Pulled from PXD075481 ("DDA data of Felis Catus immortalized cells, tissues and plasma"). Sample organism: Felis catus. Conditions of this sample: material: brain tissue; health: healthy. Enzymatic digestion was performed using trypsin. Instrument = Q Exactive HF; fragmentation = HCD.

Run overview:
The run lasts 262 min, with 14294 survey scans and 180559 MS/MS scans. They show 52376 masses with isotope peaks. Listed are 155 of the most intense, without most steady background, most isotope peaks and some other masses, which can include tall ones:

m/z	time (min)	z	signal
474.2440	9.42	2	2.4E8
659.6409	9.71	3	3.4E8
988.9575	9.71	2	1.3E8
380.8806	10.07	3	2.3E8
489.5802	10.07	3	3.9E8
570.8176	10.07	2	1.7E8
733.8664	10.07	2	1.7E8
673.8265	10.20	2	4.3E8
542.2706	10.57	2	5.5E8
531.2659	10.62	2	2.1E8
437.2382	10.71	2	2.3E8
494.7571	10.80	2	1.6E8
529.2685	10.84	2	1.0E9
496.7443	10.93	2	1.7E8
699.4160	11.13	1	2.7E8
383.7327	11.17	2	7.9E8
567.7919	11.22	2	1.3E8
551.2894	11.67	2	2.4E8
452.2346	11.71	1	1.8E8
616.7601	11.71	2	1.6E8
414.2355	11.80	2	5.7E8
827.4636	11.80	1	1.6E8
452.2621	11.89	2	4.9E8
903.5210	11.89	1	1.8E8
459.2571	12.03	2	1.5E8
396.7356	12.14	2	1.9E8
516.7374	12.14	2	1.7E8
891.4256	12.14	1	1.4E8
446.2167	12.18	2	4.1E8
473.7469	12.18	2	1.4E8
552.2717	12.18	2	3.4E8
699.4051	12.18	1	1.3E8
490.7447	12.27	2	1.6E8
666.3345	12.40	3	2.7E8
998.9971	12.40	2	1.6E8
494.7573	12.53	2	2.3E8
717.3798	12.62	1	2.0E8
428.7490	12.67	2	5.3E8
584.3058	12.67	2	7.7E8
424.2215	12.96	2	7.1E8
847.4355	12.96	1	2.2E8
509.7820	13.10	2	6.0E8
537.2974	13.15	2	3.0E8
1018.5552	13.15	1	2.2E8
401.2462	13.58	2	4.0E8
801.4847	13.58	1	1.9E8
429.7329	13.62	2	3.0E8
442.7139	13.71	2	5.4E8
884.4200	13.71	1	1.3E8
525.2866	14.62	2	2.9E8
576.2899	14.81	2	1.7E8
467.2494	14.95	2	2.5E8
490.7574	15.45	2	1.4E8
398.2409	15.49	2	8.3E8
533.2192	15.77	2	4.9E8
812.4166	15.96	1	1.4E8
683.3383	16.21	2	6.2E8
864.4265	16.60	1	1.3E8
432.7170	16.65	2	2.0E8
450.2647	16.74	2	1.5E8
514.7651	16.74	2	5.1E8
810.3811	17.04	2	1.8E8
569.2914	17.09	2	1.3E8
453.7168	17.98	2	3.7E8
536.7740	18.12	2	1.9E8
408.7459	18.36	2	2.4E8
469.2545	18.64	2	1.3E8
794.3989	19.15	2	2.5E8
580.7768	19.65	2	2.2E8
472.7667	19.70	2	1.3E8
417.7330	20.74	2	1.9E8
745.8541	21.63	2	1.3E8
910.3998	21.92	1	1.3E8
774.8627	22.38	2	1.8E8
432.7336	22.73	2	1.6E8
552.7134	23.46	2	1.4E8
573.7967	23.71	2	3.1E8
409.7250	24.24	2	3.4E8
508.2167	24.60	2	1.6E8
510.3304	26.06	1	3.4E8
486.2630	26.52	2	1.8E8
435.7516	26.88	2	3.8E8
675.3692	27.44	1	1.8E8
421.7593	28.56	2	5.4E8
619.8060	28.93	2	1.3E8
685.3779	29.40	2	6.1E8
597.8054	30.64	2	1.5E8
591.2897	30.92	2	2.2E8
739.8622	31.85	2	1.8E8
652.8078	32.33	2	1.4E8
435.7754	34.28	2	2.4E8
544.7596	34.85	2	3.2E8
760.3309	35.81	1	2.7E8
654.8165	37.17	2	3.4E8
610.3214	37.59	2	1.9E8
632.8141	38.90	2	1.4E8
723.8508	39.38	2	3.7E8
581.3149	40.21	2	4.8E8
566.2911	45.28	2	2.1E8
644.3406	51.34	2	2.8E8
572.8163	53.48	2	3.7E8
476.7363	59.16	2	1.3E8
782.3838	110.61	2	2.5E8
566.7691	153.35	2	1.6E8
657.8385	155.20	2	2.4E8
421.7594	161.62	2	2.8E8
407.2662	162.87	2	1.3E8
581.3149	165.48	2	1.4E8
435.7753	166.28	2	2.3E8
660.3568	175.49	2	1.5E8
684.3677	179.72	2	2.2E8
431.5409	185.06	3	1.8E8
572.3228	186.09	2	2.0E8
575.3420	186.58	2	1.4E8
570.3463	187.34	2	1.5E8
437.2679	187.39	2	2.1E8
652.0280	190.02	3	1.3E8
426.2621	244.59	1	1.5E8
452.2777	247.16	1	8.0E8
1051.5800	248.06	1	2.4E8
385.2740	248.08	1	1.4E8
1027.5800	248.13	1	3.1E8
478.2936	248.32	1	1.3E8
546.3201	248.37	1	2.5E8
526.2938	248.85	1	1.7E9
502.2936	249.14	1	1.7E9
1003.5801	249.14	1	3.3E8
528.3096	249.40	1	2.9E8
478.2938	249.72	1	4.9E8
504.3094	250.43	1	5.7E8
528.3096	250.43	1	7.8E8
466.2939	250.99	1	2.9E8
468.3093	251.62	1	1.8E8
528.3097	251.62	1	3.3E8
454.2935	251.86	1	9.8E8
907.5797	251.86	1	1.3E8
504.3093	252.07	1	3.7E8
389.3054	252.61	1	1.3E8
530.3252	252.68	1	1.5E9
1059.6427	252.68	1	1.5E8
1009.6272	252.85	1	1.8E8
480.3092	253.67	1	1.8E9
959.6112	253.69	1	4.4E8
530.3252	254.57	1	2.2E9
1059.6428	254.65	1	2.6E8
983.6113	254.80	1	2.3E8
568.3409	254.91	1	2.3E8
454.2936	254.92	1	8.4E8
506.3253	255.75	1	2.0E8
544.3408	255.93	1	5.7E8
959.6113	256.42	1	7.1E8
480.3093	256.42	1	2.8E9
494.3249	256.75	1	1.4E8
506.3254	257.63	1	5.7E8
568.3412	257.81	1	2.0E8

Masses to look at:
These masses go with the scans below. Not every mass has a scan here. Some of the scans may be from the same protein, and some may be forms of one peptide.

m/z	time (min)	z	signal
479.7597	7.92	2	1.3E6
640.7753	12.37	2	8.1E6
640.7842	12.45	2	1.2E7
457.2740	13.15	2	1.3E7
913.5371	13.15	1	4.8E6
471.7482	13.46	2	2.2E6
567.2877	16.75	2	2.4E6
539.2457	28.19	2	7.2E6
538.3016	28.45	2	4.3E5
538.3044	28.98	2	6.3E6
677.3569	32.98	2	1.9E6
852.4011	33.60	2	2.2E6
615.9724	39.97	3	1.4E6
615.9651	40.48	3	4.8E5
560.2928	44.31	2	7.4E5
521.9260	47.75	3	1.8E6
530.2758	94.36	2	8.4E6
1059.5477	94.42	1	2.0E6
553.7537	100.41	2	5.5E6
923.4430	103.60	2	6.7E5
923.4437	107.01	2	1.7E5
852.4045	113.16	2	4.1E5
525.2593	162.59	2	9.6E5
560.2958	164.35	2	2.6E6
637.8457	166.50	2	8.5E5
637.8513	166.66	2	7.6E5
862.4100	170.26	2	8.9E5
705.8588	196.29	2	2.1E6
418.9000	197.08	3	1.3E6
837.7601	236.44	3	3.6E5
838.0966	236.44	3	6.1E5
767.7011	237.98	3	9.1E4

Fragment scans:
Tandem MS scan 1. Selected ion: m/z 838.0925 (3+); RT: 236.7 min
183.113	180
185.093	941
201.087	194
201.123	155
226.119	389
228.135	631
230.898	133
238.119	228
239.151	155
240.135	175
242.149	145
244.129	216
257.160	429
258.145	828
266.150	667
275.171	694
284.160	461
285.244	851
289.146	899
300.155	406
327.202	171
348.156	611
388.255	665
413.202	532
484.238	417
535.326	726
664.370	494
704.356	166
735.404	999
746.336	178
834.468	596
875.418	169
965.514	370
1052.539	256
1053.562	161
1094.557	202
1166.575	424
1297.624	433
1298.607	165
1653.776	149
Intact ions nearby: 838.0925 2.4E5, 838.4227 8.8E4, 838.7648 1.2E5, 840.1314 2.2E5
Assigned peaks: 275.171 (y2+); 388.255 (y3+); 535.326 (y4+); 664.370 (y5+); 735.404 (y6+); 834.468 (y7+); 965.514 (y8+); 1052.539 (y9+); 1166.575 (y10+); 1297.624 (y11+); 228.135 (b3+); 257.160 (y2-H2O+); 258.145 (y2-NH3+); 185.093 (PS internal); 201.087 (EA internal); 242.149 (LQ internal); 244.129 (DK internal); 266.150 (PSV-H2O internal); 284.160 (PSV internal); 300.155 (VEA internal); 348.156 (EAF internal); 413.202 (PSVE internal); 484.238 (PSVEA internal)
Assignment: GVAPSVEAFDKLMNSMVAEFLQK via the M+1 peak (80%) or something else (20%)

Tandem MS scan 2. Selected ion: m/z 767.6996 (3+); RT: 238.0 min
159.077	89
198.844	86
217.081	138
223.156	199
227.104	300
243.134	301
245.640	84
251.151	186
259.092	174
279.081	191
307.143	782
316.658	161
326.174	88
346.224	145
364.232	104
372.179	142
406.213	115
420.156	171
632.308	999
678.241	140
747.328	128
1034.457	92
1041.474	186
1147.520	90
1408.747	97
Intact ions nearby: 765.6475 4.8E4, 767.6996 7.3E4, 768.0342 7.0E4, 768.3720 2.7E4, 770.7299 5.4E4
Assigned peaks: 307.143 (y2+); 406.213 (y3+); 632.308 (y5+); 316.658 (y5++); 747.328 (y6+); 1034.457 (y9+); 1147.520 (y10+); 420.156 (b3+); 678.241 (b5+); 1041.474 (b8+); 279.081 (a2+); 217.081 (TD internal); 223.156 (LH-CO internal); 227.104 (PE internal); 243.134 (LE internal); 251.151 (LH internal); 259.092 (EE internal); 364.232 (LLH internal); 372.179 (LEE internal)
Assignment: C(+39.99)YLEELLHILTDADPEVC(+57.02)K (70%) or something else (30%)

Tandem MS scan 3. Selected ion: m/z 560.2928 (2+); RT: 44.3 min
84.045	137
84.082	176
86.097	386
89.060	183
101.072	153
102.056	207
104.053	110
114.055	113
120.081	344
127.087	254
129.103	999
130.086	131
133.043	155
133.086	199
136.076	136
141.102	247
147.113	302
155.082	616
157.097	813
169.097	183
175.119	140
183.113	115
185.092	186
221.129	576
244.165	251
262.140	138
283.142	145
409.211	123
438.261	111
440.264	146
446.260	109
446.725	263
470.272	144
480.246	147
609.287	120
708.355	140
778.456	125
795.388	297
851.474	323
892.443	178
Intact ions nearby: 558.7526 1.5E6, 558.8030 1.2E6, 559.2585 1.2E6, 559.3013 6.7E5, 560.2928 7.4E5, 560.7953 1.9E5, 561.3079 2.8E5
Assigned peaks: 147.113 (y1+); 262.140 (y2+); 409.211 (y3+); 480.246 (y4+); 609.287 (y5+); 708.355 (y6+); 795.388 (y7+); 892.443 (y8+); 446.725 (y8++); 157.097 (b2+); 130.086 (y1-NH3+); 129.103 (a2+); 141.102 (AP-CO internal); 169.097 (AP internal); 185.092 (PS internal); 84.045 (immonium E-H2O); 84.082 (immonium K-NH3); 102.056 (immonium E); 120.081 (immonium F)
Assignment: GVAPSVEAFDK (99%)

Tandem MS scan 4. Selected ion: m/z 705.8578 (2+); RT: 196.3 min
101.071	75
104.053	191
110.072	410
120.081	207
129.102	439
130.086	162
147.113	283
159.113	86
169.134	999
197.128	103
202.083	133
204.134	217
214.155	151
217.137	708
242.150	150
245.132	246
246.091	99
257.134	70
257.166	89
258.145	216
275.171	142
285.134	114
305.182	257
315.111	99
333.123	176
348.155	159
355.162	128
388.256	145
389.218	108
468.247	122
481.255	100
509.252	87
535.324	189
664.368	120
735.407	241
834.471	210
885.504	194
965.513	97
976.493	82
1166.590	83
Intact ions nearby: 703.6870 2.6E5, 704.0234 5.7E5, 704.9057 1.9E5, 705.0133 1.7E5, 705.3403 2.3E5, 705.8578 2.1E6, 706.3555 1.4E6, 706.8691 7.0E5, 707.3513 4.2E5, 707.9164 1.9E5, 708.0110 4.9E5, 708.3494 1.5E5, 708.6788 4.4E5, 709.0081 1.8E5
Assigned peaks: 147.113 (y1+); 275.171 (y2+); 388.256 (y3+); 535.324 (y4+); 664.368 (y5+); 735.407 (y6+); 834.471 (y7+); 965.513 (y8+); 1166.590 (y10+); 245.132 (b2+); 129.102 (y1-H2O+); 130.086 (y1-NH3+); 258.145 (y2-NH3+); 217.137 (a2+); 202.083 (NS internal); 214.155 (LQ-CO internal); 242.150 (LQ internal); 246.091 (MN internal); 315.111 (MNS-H2O internal); 333.123 (MNS internal); 348.155 (AEF internal); 389.218 (FLQ internal); 101.071 (immonium Q); 104.053 (immonium M); 120.081 (immonium F)
Assignment: LMNSMVAEFLQK (99%)

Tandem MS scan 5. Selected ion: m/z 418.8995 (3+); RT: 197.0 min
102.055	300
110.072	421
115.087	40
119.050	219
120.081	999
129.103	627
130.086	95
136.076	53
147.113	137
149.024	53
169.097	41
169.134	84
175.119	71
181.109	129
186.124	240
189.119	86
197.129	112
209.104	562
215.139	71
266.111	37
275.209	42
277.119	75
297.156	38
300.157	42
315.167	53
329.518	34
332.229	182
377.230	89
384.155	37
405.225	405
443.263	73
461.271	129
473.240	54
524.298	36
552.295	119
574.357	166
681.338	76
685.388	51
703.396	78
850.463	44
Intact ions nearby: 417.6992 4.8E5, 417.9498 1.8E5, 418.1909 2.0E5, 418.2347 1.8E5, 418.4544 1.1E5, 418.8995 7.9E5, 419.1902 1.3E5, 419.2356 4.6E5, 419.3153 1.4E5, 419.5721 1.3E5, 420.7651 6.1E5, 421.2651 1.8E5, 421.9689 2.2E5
Assigned peaks: 147.113 (y1+); 275.209 (y2+); 332.229 (y3+); 461.271 (y4+); 574.357 (y5+); 703.396 (y6+); 850.463 (y7+); 209.104 (b2+); 405.225 (b4+); 552.295 (b5+); 681.338 (b6+); 129.103 (y1-H2O+); 130.086 (y1-NH3+); 443.263 (y4-H2O+); 685.388 (y6-H2O+); 181.109 (a2+); 377.230 (a4+); 524.298 (a5+); 169.097 (AP internal); 169.134 (PV-CO internal); 186.124 (GK internal); 197.129 (PV internal); 277.119 (FE internal); 297.156 (EGK-H2O internal); 300.157 (LEG internal); 315.167 (EGK internal); 473.240 (PVFE internal); 102.055 (immonium E); 110.072 (immonium H); 120.081 (immonium F)
Assignment: HAPVFELEGKK (99%)

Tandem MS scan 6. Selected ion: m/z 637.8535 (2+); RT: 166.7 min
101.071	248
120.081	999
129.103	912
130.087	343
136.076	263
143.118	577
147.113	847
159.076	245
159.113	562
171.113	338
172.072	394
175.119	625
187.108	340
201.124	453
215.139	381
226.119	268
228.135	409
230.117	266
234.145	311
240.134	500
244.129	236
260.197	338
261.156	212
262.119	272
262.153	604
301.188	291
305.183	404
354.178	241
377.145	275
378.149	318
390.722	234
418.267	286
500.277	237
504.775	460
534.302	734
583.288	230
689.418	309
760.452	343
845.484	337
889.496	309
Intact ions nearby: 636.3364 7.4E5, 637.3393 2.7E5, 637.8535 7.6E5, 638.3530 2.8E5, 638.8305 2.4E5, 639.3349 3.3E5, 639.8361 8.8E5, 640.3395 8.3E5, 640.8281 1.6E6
Assigned peaks: 147.113 (y1+); 234.145 (y2+); 305.183 (y3+); 418.267 (y4+); 689.418 (y7+); 760.452 (y8+); 889.496 (y9+); 159.076 (b2+); 129.103 (y1-H2O+); 130.087 (y1-NH3+); 500.277 (y10-H2O++); 240.134 (b3-H2O+); 101.071 (immonium Q)
Assignment: GTVQEAGTLLASK (99%)

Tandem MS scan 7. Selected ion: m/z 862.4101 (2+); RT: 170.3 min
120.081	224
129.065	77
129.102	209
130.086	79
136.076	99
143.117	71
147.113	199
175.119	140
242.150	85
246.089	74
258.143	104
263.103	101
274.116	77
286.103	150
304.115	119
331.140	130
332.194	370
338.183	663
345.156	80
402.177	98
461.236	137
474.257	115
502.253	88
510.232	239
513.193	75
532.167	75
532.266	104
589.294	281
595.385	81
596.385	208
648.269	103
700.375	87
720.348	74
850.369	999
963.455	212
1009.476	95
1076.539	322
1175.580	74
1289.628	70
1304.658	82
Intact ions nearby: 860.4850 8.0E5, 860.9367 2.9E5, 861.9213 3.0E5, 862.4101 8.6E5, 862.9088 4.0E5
Assigned peaks: 175.119 (y1+); 338.183 (y2+); 510.232 (y4+); 850.369 (y7+); 963.455 (y8+); 1076.539 (y9+); 304.115 (b3+); 648.269 (b6+); 286.103 (b3-H2O+); 532.167 (b5-NH3+); 246.089 (MN internal); 513.193 (PQDGD internal); 136.076 (immonium Y)
Assignment: SSEMNVLIPQDGDYR (99%)

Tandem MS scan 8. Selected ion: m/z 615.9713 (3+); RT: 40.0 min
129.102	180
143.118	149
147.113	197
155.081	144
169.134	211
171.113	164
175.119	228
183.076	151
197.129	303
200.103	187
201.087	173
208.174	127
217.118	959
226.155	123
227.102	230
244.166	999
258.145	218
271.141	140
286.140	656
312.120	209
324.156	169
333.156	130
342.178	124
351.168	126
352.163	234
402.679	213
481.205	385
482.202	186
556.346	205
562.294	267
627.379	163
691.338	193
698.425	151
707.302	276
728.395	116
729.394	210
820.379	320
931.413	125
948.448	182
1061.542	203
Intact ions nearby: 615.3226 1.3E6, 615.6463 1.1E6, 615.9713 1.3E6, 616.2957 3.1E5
Assigned peaks: 175.119 (y1+); 562.294 (y5+); 691.338 (y6+); 820.379 (y7+); 948.448 (y8+); 201.087 (b2+); 931.413 (y8-NH3+); 183.076 (b2-H2O+); 312.120 (b3-H2O+); 286.140 (STP internal)
Assignment: EAEASTPVLQEESSVNR (90%)

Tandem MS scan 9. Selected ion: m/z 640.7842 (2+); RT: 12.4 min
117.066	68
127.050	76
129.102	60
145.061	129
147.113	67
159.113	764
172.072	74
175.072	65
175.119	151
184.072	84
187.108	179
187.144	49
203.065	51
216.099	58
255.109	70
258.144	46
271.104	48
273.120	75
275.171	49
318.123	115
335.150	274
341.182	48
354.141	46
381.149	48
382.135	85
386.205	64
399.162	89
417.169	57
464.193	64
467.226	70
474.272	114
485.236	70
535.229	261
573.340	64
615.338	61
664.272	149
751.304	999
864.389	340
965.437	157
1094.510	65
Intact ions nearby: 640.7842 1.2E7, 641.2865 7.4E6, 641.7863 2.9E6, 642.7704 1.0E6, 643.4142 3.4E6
Assigned peaks: 175.119 (y1+); 335.150 (y2+); 464.193 (y3+); 535.229 (y4+); 664.272 (y5+); 751.304 (y6+); 864.389 (y7+); 965.437 (y8+); 145.061 (b2+); 417.169 (b5+); 318.123 (y2-NH3+); 127.050 (b2-H2O+); 184.072 (b3-H2O+); 399.162 (b5-H2O+); 117.066 (a2+); 172.072 (GN internal); 216.099 (NT internal); 255.109 (GNT-H2O internal); 273.120 (GNT internal); 386.205 (GNTI internal)
Assignment: GSGNTISEAEC(+57.02)R (99%)

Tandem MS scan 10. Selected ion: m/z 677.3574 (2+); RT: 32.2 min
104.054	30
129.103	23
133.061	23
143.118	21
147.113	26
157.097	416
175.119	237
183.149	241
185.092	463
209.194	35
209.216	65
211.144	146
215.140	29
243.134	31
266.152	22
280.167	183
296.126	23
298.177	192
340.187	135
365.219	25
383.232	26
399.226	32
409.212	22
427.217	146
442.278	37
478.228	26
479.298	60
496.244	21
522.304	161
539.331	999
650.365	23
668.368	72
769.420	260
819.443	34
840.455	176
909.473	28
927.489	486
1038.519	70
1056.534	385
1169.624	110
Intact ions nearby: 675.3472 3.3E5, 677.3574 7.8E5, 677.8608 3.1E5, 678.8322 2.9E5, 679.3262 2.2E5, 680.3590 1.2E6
Assigned peaks: 175.119 (y1+); 442.278 (y4+); 539.331 (y5+); 668.368 (y6+); 769.420 (y7+); 840.455 (y8+); 927.489 (y9+); 1056.534 (y10+); 1169.624 (y11+); 185.092 (b2+); 298.177 (b3+); 427.217 (b4+); 522.304 (y5-NH3+); 650.365 (y6-H2O+); 909.473 (y9-H2O+); 1038.519 (y10-H2O+); 280.167 (b3-H2O+); 409.212 (b4-H2O+); 496.244 (b5-H2O+); 157.097 (a2+); 399.226 (a4+); 183.149 (PI-CO internal); 211.144 (PI internal); 215.140 (IE-CO internal); 243.134 (IE internal); 266.152 (PPA internal); 340.187 (PIE internal); 365.219 (PPAV internal)
Assignment: SPIESATEPPAVR (99%)

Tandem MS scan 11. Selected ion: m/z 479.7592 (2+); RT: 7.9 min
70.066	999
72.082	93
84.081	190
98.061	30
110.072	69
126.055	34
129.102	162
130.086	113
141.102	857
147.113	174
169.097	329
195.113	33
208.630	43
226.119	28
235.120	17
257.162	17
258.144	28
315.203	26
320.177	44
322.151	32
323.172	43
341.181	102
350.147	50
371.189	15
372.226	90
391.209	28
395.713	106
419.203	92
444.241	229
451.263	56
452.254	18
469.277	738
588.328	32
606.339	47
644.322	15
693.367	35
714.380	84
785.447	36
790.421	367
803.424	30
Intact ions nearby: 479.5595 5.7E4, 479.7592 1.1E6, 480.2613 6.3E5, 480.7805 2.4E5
Assigned peaks: 147.113 (y1+); 372.226 (y3+); 469.277 (y4+); 606.339 (y5+); 693.367 (y6+); 790.421 (y7+); 395.713 (y7++); 444.241 (y8++); 169.097 (b2+); 129.102 (y1-H2O+); 130.086 (y1-NH3+); 257.162 (y2-H2O+); 258.144 (y2-NH3+); 451.263 (y4-H2O+); 452.254 (y4-NH3+); 141.102 (a2+); 195.113 (PP internal); 226.119 (PQ internal); 235.120 (HP internal); 322.151 (PSH internal); 323.172 (PPQ internal); 419.203 (PPSH internal); 70.066 (immonium P); 84.081 (immonium K-NH3); 110.072 (immonium H)
Assignment: APPSHPPQK (99%)

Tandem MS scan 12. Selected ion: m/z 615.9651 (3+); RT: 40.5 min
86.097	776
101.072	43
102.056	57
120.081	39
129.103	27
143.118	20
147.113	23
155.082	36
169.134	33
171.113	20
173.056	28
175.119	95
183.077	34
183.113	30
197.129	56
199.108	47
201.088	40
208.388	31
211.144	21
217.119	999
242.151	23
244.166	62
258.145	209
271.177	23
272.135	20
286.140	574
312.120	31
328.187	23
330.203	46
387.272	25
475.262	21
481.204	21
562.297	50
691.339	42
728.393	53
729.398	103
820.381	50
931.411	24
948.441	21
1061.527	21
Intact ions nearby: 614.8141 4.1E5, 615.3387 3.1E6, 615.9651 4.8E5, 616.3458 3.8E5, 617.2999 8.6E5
The same precursor as scan 8 and at about the same time. Shared peaks include scan 8's b2+, y1+, y5+, y6+, y7+ and y8+.
Assigned peaks: 175.119 (y1+); 475.262 (y4+); 562.297 (y5+); 691.339 (y6+); 820.381 (y7+); 948.441 (y8+); 1061.527 (y9+); 201.088 (b2+); 272.135 (y2-NH3+); 931.411 (y8-NH3+); 183.077 (b2-H2O+); 312.120 (b3-H2O+); 102.056 (a1+); 286.140 (STP internal); 86.097 (immonium L/I); 101.072 (immonium Q)
Assignment: EAEASTPVLQEESSVNR (99%)

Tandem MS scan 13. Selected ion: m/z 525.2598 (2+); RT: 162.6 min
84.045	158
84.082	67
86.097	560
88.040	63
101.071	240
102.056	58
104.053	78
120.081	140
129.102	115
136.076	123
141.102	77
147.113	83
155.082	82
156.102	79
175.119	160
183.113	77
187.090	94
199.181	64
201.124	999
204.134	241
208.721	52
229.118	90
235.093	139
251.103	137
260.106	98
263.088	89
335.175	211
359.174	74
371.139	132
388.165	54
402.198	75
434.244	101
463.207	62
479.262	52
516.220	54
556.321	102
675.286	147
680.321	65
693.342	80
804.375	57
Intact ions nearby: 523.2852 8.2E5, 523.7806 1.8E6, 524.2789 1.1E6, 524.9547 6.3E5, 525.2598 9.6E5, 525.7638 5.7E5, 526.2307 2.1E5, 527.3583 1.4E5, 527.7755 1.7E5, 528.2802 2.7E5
Assigned peaks: 147.113 (y1+); 204.134 (y2+); 335.175 (y3+); 434.244 (y4+); 693.342 (y6+); 229.118 (b2+); 129.102 (y1-H2O+); 804.375 (y7-NH3+); 88.040 (a1+); 201.124 (a2+); 260.106 (QM internal); 359.174 (MQV internal); 388.165 (QMQ internal); 84.045 (immonium Q-NH3); 84.082 (immonium K-NH3); 86.097 (immonium L/I); 101.071 (immonium Q); 104.053 (immonium M)
Assignment: DIQMQVMGK (99%)

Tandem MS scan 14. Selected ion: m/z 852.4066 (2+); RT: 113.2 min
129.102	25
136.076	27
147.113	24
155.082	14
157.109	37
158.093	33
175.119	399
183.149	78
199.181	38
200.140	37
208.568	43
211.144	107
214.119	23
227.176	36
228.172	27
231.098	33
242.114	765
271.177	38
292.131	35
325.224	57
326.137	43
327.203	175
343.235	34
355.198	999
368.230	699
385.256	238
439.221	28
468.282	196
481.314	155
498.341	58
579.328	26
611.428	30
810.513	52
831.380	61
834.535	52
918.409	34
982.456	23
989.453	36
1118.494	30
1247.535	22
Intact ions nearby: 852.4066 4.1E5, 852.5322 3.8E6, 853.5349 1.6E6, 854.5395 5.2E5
Assigned peaks: 175.119 (y1+); 831.380 (y7+); 918.409 (y8+); 989.453 (y9+); 1118.494 (y10+); 1247.535 (y11+); 227.176 (b2+); 157.109 (y1-H2O+); 158.093 (y1-NH3+); 199.181 (a2+)
Assignment: ILTEEEASPQGQMDR (90%)

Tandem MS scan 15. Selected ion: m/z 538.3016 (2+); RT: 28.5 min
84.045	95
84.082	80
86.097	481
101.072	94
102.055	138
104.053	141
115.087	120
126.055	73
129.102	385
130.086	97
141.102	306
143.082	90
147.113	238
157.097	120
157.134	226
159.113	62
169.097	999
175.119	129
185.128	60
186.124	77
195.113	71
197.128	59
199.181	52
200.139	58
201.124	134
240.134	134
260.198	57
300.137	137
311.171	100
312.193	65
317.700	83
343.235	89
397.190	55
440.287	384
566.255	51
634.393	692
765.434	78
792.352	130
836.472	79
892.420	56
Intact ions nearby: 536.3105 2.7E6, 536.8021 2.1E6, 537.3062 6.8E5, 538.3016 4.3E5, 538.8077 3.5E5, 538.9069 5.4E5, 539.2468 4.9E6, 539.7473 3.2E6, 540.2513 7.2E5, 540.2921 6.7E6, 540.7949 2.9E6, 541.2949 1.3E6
Assigned peaks: 147.113 (y1+); 343.235 (y3+); 440.287 (y4+); 634.393 (y6+); 317.700 (y6++); 765.434 (y7+); 836.472 (y8+); 143.082 (b2+); 240.134 (b3+); 311.171 (b4+); 129.102 (y1-H2O+); 130.086 (y1-NH3+); 115.087 (a2+); 300.137 (PAM internal); 397.190 (PAMP internal); 84.082 (immonium K-NH3); 104.053 (immonium M)
Assignment: AAPAMPPPPVK (99%)

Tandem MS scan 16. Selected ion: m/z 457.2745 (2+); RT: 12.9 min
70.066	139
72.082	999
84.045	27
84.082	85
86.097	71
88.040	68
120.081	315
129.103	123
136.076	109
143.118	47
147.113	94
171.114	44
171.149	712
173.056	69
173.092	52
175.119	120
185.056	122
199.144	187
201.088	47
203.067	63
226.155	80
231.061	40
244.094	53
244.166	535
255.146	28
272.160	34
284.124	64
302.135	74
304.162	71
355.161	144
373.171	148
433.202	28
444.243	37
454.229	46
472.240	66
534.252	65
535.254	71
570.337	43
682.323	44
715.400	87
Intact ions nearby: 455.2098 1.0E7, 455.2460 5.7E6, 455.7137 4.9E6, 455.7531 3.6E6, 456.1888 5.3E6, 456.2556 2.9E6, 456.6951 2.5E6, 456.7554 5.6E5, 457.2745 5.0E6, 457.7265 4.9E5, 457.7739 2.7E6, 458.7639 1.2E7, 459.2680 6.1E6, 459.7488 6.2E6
Assigned peaks: 147.113 (y1+); 244.166 (y2+); 715.400 (y7+); 199.144 (b2+); 129.103 (y1-H2O+); 226.155 (y2-H2O+); 171.149 (a2+); 143.118 (VA-CO internal); 171.114 (VA internal); 173.092 (TA internal); 201.088 (AE internal); 272.160 (TAV internal); 284.124 (AET-H2O internal); 302.135 (AET internal); 373.171 (AETA internal); 70.066 (immonium P); 72.082 (immonium V); 84.045 (immonium E-H2O); 84.082 (immonium K-NH3)
Assignment: VVAETAVPK (90%)

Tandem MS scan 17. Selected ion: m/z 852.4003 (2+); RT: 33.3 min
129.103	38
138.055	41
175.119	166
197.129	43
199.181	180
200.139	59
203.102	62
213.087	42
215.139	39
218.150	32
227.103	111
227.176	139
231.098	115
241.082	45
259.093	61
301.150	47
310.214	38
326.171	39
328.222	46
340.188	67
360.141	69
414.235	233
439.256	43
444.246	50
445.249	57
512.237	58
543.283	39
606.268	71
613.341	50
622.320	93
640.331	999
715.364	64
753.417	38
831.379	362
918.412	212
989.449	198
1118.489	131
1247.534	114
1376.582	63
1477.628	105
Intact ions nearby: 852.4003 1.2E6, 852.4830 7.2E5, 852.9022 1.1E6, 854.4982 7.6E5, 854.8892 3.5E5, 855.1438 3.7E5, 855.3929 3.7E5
Same precursor as scan 14, but 80 min earlier. The peaks in common include that scan's b2+, y1+, y7+, y8+, y9+, y10+ and y11+.
Assigned peaks: 175.119 (y1+); 606.268 (y5+); 831.379 (y7+); 918.412 (y8+); 989.449 (y9+); 1118.489 (y10+); 1247.534 (y11+); 1376.582 (y12+); 1477.628 (y13+); 227.176 (b2+); 328.222 (b3+); 310.214 (b3-H2O+); 439.256 (b4-H2O+); 199.181 (a2+); 197.129 (LT-H2O internal); 203.102 (TE-CO internal); 213.087 (TE-H2O internal); 215.139 (LT internal); 231.098 (TE internal); 241.082 (EE-H2O internal); 259.093 (EE internal); 360.141 (TEE internal)
Assignment: ILTEEEASPQGQMDR (99%)

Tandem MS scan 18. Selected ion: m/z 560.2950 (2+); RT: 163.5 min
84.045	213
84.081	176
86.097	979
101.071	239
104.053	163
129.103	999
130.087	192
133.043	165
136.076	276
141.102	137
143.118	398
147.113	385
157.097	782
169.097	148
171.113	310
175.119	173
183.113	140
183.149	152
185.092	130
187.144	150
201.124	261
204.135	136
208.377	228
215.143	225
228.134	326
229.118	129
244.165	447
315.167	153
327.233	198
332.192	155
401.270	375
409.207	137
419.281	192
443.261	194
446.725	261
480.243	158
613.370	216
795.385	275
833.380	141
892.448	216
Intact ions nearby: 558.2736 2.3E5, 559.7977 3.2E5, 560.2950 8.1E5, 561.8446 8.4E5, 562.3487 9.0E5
The same precursor as scan 3, but 119 min later. Recurring here: scan 3's b2+, y1+, y3+, y4+, y7+, y8+ and y8++.
Assigned peaks: 147.113 (y1+); 409.207 (y3+); 480.243 (y4+); 795.385 (y7+); 892.448 (y8+); 446.725 (y8++); 157.097 (b2+); 228.134 (b3+); 130.087 (y1-NH3+); 129.103 (a2+); 84.045 (immonium E-H2O); 84.081 (immonium K-NH3)
Assignment: GVAPSVEAFDK (99%)

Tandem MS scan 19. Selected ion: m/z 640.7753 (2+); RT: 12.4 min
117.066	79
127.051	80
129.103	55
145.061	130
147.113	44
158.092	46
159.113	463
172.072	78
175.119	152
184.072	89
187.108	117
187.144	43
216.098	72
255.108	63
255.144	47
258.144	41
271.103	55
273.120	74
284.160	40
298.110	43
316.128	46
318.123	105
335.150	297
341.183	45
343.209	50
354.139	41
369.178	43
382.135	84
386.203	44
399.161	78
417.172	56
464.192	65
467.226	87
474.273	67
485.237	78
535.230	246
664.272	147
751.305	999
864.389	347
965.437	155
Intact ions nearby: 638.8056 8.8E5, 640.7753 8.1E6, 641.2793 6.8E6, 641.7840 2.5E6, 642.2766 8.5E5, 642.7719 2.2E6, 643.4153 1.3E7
Same precursor as scan 9 and at about the same time. Shared peaks include scan 9's y1+, y2+, y3+, y4+, y5+, y6+, y7+ and y8+.
Assigned peaks: 175.119 (y1+); 335.150 (y2+); 464.192 (y3+); 535.230 (y4+); 664.272 (y5+); 751.305 (y6+); 864.389 (y7+); 965.437 (y8+); 145.061 (b2+); 316.128 (b4+); 417.172 (b5+); 158.092 (y1-NH3+); 318.123 (y2-NH3+); 127.051 (b2-H2O+); 184.072 (b3-H2O+); 399.161 (b5-H2O+); 117.066 (a2+); 172.072 (GN internal); 216.098 (NT internal); 255.108 (GNT-H2O internal); 273.120 (GNT internal); 386.203 (GNTI internal)
Assignment: GSGNTISEAEC(+57.02)R (99%)

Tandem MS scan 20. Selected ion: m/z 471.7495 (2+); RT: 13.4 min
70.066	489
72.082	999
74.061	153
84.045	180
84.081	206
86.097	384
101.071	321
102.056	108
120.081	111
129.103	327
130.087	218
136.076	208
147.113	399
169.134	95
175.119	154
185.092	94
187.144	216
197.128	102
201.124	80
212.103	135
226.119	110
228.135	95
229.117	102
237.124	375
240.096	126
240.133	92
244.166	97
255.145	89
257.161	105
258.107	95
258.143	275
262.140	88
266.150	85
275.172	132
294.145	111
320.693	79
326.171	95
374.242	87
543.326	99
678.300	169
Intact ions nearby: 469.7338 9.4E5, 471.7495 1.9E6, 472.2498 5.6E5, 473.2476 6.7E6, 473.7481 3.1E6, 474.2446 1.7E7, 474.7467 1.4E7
Assigned peaks: 147.113 (y1+); 275.172 (y2+); 374.242 (y3+); 129.103 (y1-H2O+); 130.087 (y1-NH3+); 257.161 (y2-H2O+); 258.143 (y2-NH3+); 294.145 (b3-H2O+); 84.045 (a1+); 185.092 (a2+); 72.082 (immonium V); 74.061 (immonium T); 84.081 (immonium K-NH3); 101.071 (immonium Q); 102.056 (immonium E)
Assignment: (-17.03)-QTVEQVQK (90%)

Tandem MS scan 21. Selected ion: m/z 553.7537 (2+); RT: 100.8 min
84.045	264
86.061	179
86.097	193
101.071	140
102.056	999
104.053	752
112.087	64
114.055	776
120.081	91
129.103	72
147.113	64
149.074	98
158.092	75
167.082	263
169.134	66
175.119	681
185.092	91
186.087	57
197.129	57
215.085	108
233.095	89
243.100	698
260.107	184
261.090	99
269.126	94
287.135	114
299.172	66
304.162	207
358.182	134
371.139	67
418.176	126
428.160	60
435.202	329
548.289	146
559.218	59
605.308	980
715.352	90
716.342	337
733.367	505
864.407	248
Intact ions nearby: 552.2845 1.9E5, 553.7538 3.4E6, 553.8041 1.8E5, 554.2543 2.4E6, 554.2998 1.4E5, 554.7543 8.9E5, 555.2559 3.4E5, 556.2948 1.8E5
Assigned peaks: 175.119 (y1+); 304.162 (y2+); 435.202 (y3+); 548.289 (y4+); 605.308 (y5+); 733.367 (y6+); 864.407 (y7+); 114.055 (b1+); 243.100 (b2+); 559.218 (b5+); 158.092 (y1-NH3+); 287.135 (y2-NH3+); 418.176 (y3-NH3+); 715.352 (y6-H2O+); 716.342 (y6-NH3+); 358.182 (y6-H2O++); 86.061 (a1+); 186.087 (QG internal); 233.095 (EM-CO internal); 260.107 (MQ internal); 261.090 (EM internal); 299.172 (QGL internal); 84.045 (immonium E-H2O); 86.097 (immonium L/I); 101.071 (immonium Q); 102.056 (immonium E); 104.053 (immonium M); 112.087 (immonium R-NH3)
Assignment: (+42.01)-AEMQGLMER (99%)

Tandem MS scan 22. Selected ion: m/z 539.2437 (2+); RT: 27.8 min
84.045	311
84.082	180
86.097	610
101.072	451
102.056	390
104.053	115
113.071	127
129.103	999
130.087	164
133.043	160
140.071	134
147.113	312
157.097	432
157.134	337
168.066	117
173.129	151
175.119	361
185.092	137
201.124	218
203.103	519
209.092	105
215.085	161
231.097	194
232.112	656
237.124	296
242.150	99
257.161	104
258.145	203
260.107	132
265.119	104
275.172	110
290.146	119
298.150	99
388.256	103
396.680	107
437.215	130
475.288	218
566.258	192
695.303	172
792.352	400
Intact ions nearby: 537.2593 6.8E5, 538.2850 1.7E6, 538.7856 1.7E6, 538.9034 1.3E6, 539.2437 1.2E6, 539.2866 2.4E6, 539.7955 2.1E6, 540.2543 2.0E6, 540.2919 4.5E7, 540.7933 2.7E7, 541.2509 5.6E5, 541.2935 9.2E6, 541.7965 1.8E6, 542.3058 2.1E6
Assigned peaks: 175.119 (y1+); 290.146 (y2+); 437.215 (y3+); 566.258 (y4+); 695.303 (y5+); 792.352 (y6+); 396.680 (y6++); 157.097 (b2+); 129.103 (a2+); 258.145 (a3+); 84.045 (immonium E-H2O); 102.056 (immonium E)
Assignment: GVEPEEFDR (99%)

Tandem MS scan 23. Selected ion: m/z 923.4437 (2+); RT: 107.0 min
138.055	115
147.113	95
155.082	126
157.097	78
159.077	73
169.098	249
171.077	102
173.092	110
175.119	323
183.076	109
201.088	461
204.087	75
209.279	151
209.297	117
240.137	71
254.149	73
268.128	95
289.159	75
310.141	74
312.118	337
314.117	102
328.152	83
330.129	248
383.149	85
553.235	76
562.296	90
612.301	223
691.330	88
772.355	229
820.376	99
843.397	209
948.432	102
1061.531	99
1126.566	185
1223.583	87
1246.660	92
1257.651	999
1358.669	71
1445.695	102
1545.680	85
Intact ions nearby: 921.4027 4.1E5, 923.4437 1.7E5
The same neutral mass as scan 12, in a different charge state, but 67 min later. Recurring here: that scan's b2+, y1+, y5+, y6+, y7+, y8+ and y9+.
Assigned peaks: 175.119 (y1+); 289.159 (y2+); 562.296 (y5+); 691.330 (y6+); 820.376 (y7+); 948.432 (y8+); 1061.531 (y9+); 1257.651 (y11+); 1358.669 (y12+); 1445.695 (y13+); 201.088 (b2+); 330.129 (b3+); 183.076 (b2-H2O+); 312.118 (b3-H2O+); 383.149 (b4-H2O+); 173.092 (a2+); 159.077 (AS internal)
Assignment: EAEASTPVLQEESSVNR (99%)

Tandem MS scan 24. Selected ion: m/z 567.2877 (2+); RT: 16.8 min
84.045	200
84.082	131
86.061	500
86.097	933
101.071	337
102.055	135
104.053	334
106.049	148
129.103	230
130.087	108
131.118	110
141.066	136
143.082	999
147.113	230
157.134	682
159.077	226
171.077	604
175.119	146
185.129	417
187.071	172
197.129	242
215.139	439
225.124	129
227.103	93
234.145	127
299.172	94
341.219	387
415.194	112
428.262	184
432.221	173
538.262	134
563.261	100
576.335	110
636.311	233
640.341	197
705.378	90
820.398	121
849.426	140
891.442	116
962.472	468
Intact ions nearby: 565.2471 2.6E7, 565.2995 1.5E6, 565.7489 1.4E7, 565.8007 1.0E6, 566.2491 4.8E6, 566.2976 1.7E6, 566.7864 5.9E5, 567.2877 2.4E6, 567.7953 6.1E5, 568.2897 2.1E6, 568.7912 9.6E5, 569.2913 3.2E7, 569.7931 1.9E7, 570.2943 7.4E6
Assigned peaks: 147.113 (y1+); 234.145 (y2+); 563.261 (y5+); 185.129 (b2+); 129.103 (y1-H2O+); 130.087 (y1-NH3+); 157.134 (a2+); 84.045 (immonium E-H2O); 84.082 (immonium K-NH3); 86.097 (immonium L/I); 102.055 (immonium E)
Assignment: LAKEEAEESK (90%)

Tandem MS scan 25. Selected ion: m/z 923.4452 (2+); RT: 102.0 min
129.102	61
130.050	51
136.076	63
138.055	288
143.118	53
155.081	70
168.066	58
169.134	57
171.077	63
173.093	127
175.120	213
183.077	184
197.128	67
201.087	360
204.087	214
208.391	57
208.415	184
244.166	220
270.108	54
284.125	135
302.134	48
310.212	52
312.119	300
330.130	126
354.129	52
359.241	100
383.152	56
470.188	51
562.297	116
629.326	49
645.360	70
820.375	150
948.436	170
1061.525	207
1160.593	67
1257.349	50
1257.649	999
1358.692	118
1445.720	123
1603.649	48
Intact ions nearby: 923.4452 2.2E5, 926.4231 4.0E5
The same neutral mass as scan 12, in a different charge state, but 62 min later. The peaks in common include scan 12's b2+, y1+, y5+, y7+, y8+ and y9+.
Assigned peaks: 175.120 (y1+); 562.297 (y5+); 820.375 (y7+); 948.436 (y8+); 1061.525 (y9+); 1160.593 (y10+); 1257.649 (y11+); 629.326 (y11++); 1358.692 (y12+); 1445.720 (y13+); 201.087 (b2+); 330.130 (b3+); 183.077 (b2-H2O+); 312.119 (b3-H2O+); 383.152 (b4-H2O+); 470.188 (b5-H2O+); 173.093 (a2+); 302.134 (a3+); 169.134 (PV-CO internal); 197.128 (PV internal); 310.212 (PVL internal)
Assignment: EAEASTPVLQEESSVNR (99%)

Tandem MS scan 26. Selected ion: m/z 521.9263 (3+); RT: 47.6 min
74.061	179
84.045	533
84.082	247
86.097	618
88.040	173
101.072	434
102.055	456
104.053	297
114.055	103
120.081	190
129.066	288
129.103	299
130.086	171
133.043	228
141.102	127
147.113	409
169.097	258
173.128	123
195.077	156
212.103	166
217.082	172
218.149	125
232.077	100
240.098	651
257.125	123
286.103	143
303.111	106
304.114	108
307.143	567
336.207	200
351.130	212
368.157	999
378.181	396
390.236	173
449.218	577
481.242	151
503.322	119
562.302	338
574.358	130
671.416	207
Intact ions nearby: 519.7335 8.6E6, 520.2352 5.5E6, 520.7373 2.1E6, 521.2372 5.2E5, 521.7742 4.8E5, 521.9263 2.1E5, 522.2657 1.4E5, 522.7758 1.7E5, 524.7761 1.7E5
Assigned peaks: 147.113 (y1+); 74.061 (y1++); 218.149 (y2+); 390.236 (y4+); 503.322 (y5+); 574.358 (y6+); 671.416 (y7+); 336.207 (y7++); 129.103 (y1-H2O+); 130.086 (y1-NH3+); 286.103 (SES-H2O internal); 304.114 (SES internal); 84.045 (immonium E-H2O); 84.082 (immonium K-NH3); 86.097 (immonium L/I); 88.040 (immonium D); 102.055 (immonium E); 104.053 (immonium M)
Assignment: MSESLETDPAITAAK (90%)

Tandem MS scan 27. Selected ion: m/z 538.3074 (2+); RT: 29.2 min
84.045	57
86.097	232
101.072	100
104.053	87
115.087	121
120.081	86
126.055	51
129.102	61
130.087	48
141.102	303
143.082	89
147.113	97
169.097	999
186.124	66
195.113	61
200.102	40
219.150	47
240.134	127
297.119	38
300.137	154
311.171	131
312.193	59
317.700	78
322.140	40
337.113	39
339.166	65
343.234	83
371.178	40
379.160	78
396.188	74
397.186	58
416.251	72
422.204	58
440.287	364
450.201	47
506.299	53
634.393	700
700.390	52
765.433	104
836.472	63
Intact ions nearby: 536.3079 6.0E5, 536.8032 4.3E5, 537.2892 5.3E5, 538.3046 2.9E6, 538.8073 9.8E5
The same precursor as scan 15. The peaks in common include that scan's b4+, y1+, y3+, y4+, y6+, y6++, y7+ and y8+.
Assigned peaks: 147.113 (y1+); 343.234 (y3+); 440.287 (y4+); 634.393 (y6+); 317.700 (y6++); 765.433 (y7+); 836.472 (y8+); 143.082 (b2+); 240.134 (b3+); 311.171 (b4+); 129.102 (y1-H2O+); 130.087 (y1-NH3+); 115.087 (a2+); 141.102 (AP-CO internal); 169.097 (AP internal); 195.113 (PP internal); 300.137 (PAM internal); 371.178 (APAM internal); 104.053 (immonium M)
Assignment: AAPAMPPPPVK (99%)

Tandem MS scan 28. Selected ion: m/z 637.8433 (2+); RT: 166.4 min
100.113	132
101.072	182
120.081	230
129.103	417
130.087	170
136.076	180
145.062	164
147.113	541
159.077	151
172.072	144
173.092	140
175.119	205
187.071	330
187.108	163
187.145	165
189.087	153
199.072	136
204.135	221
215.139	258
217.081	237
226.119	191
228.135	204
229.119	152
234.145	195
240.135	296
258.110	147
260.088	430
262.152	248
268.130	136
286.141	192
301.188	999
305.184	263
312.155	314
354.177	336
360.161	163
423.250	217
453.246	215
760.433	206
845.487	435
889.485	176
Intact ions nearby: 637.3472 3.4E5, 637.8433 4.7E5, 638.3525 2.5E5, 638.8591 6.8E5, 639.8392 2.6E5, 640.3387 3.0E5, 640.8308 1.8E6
Same precursor as scan 6 and at about the same time. The peaks in common include scan 6's b2+, y1+, y2+ and y3+.
Assigned peaks: 147.113 (y1+); 234.145 (y2+); 305.184 (y3+); 159.077 (b2+); 129.103 (y1-H2O+); 130.087 (y1-NH3+); 240.135 (b3-H2O+); 101.072 (immonium Q)
Assignment: GTVQEAGTLLASK (90%)

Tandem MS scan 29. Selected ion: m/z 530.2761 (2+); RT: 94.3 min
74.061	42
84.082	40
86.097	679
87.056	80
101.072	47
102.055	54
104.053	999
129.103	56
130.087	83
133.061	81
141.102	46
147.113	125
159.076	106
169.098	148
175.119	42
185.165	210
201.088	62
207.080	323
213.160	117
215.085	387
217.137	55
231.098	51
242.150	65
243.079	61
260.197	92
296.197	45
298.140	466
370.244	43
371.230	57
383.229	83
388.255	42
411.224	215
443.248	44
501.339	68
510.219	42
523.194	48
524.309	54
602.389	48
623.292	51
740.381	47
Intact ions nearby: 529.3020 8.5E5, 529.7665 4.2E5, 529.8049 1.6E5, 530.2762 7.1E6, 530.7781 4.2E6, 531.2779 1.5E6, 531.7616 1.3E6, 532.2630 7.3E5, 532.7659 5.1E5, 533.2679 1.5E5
Assigned peaks: 207.080 (y2+); 213.160 (b2+); 443.248 (b4+); 740.381 (b7+); 296.197 (b3-H2O+); 185.165 (a2+); 141.102 (PA-CO internal); 169.098 (PA internal); 201.088 (AE internal); 231.098 (TE internal); 298.140 (EPA internal); 411.224 (PAEI internal); 74.061 (immonium T); 86.097 (immonium L/I); 102.055 (immonium E); 104.053 (immonium M)
Assignment: LVTEPAEIMG (90%)

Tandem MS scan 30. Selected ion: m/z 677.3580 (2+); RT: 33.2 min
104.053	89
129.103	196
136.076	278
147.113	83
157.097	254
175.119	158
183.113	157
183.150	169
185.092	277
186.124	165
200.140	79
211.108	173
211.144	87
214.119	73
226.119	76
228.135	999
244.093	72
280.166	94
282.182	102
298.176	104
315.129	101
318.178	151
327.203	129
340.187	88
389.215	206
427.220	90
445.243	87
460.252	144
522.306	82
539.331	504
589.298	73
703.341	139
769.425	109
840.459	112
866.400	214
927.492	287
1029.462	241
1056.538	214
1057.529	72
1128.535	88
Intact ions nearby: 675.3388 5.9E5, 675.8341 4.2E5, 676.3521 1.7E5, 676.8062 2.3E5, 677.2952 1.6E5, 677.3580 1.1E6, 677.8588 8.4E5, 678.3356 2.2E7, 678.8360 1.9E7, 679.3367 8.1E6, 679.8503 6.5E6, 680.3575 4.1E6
Same precursor as scan 10. Shared peaks include that scan's b3+, b4+, y1+, y5+, y7+, y8+, y9+ and y10+.
Assigned peaks: 175.119 (y1+); 539.331 (y5+); 769.425 (y7+); 840.459 (y8+); 927.492 (y9+); 1056.538 (y10+); 185.092 (b2+); 298.176 (b3+); 427.220 (b4+); 522.306 (y5-NH3+); 280.166 (b3-H2O+); 157.097 (a2+); 340.187 (PIE internal)
Assignment: SPIESATEPPAVR (99%)
Probable co-eluting peptide: INVYYNEAAGNK, 2+, precursor 678.33. Ions: 147.113 (y1+); 228.135 (b2+); 318.178 (y3+); 327.203 (b3+); 389.215 (y4+); 460.252 (y5+); 589.298 (y6+); 703.341 (y7+); 866.400 (y8+); 1029.462 (y9+); 1128.535 (y10+)

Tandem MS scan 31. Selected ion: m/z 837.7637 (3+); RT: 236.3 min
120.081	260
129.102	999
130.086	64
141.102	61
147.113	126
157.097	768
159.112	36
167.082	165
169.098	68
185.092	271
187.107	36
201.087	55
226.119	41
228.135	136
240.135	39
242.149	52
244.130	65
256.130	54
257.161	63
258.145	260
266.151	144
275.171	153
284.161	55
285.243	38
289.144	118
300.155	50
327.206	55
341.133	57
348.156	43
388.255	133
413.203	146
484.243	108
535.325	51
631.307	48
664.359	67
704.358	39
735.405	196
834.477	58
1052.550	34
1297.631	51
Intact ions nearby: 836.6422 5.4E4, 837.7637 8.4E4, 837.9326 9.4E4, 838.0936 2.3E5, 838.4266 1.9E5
Against scan 4, the neutral mass is about 1100.57 Da heavier. The peaks in common include scan 4's y1+, y2+, y3+, y4+, y6+ and y7+.
Assigned peaks: 147.113 (y1+); 275.171 (y2+); 388.255 (y3+); 535.325 (y4+); 735.405 (y6+); 834.477 (y7+); 1052.550 (y9+); 1297.631 (y11+); 157.097 (b2+); 228.135 (b3+); 130.086 (y1-NH3+); 257.161 (y2-H2O+); 258.145 (y2-NH3+); 129.102 (a2+); 141.102 (AP-CO internal); 159.112 (SV-CO internal); 167.082 (PS-H2O internal); 169.098 (AP internal); 185.092 (PS internal); 187.107 (SV internal); 201.087 (EA internal); 242.149 (LQ internal); 244.130 (DK internal); 256.130 (APS internal); 266.151 (PSV-H2O internal); 284.161 (PSV internal); 300.155 (VEA internal); 348.156 (EAF internal); 413.203 (PSVE internal); 484.243 (PSVEA internal); 631.307 (PSVEAF internal); 120.081 (immonium F)
Assignment: GVAPSVEAFDKLMNSMVAEFLQK (99%)

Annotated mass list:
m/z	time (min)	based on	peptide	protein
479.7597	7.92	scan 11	APPSHPPQK	CAP2
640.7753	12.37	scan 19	GSGNTISEAEC(+57.02)R	PHF24
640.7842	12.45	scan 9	GSGNTISEAEC(+57.02)R	PHF24
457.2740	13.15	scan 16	VVAETAVPK	NCKIPSD
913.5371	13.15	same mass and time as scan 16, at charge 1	VVAETAVPK	NCKIPSD
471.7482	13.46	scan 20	(-17.03)-QTVEQVQK	PHF24
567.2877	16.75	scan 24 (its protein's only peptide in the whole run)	LAKEEAEESK	RHOQ (rests on one peptide)
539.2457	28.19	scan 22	GVEPEEFDR	PHF24
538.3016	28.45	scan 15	AAPAMPPPPVK	NCKIPSD
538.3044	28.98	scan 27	AAPAMPPPPVK	NCKIPSD
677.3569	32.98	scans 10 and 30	SPIESATEPPAVR	SEC24C
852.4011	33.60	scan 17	ILTEEEASPQGQMDR	NCKIPSD
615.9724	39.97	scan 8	EAEASTPVLQEESSVNR	PHF24
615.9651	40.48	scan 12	EAEASTPVLQEESSVNR	PHF24
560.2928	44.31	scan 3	GVAPSVEAFDK	CAP2
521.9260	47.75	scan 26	MSESLETDPAITAAK	RAB3C
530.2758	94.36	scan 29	LVTEPAEIMG	CAP2
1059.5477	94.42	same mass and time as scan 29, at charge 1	LVTEPAEIMG	CAP2
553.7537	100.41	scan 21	(+42.01)-AEMQGLMER	CAP2
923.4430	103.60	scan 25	EAEASTPVLQEESSVNR	PHF24
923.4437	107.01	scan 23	EAEASTPVLQEESSVNR	PHF24
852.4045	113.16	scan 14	ILTEEEASPQGQMDR	NCKIPSD
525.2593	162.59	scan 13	DIQMQVMGK	CAP2
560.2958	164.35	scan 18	GVAPSVEAFDK	CAP2
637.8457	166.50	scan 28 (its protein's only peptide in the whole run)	GTVQEAGTLLASK	ANKMY2 (rests on one peptide)
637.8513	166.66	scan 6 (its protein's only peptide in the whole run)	GTVQEAGTLLASK	ANKMY2 (rests on one peptide)
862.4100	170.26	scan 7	SSEMNVLIPQDGDYR	CAP2
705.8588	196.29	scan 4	LMNSMVAEFLQK	CAP2
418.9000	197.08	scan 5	HAPVFELEGKK	CAP2
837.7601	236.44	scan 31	GVAPSVEAFDKLMNSMVAEFLQK	CAP2
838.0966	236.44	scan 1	GVAPSVEAFDKLMNSMVAEFLQK via the M+1 peak (uncertain)	CAP2, if the peptide is right
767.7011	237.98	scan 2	C(+39.99)YLEELLHILTDADPEVC(+57.02)K (uncertain)	NCKIPSD, if the peptide is right

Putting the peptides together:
- Scans 3, 4, 5, 7, 11, 13, 18, 21, 29 and 31: 9 peptides of Adenylyl cyclase-associated protein (CAP2, A0ABI7YY55). These scans cover residues 118-126, 157-179, 428-447, 515-523, 553-567 and 584-593 of its 593 residues. Scan 1 may belong here too.
- Scans 8, 9, 12, 19, 20, 22, 23 and 25: 4 peptides of KIAA1045 RING finger domain-containing protein (PHF24, A0ABI7XJB5). These scans cover residues 9-16, 60-76, 87-95 and 306-317 of its 400 residues.
- Scans 14, 15, 16, 17 and 27: 3 peptides of SH3 domain-containing protein (NCKIPSD, A0ABI8A9V0). These scans cover residues 170-180, 294-302 and 682-696 of its 714 residues. Scan 2 may belong here too.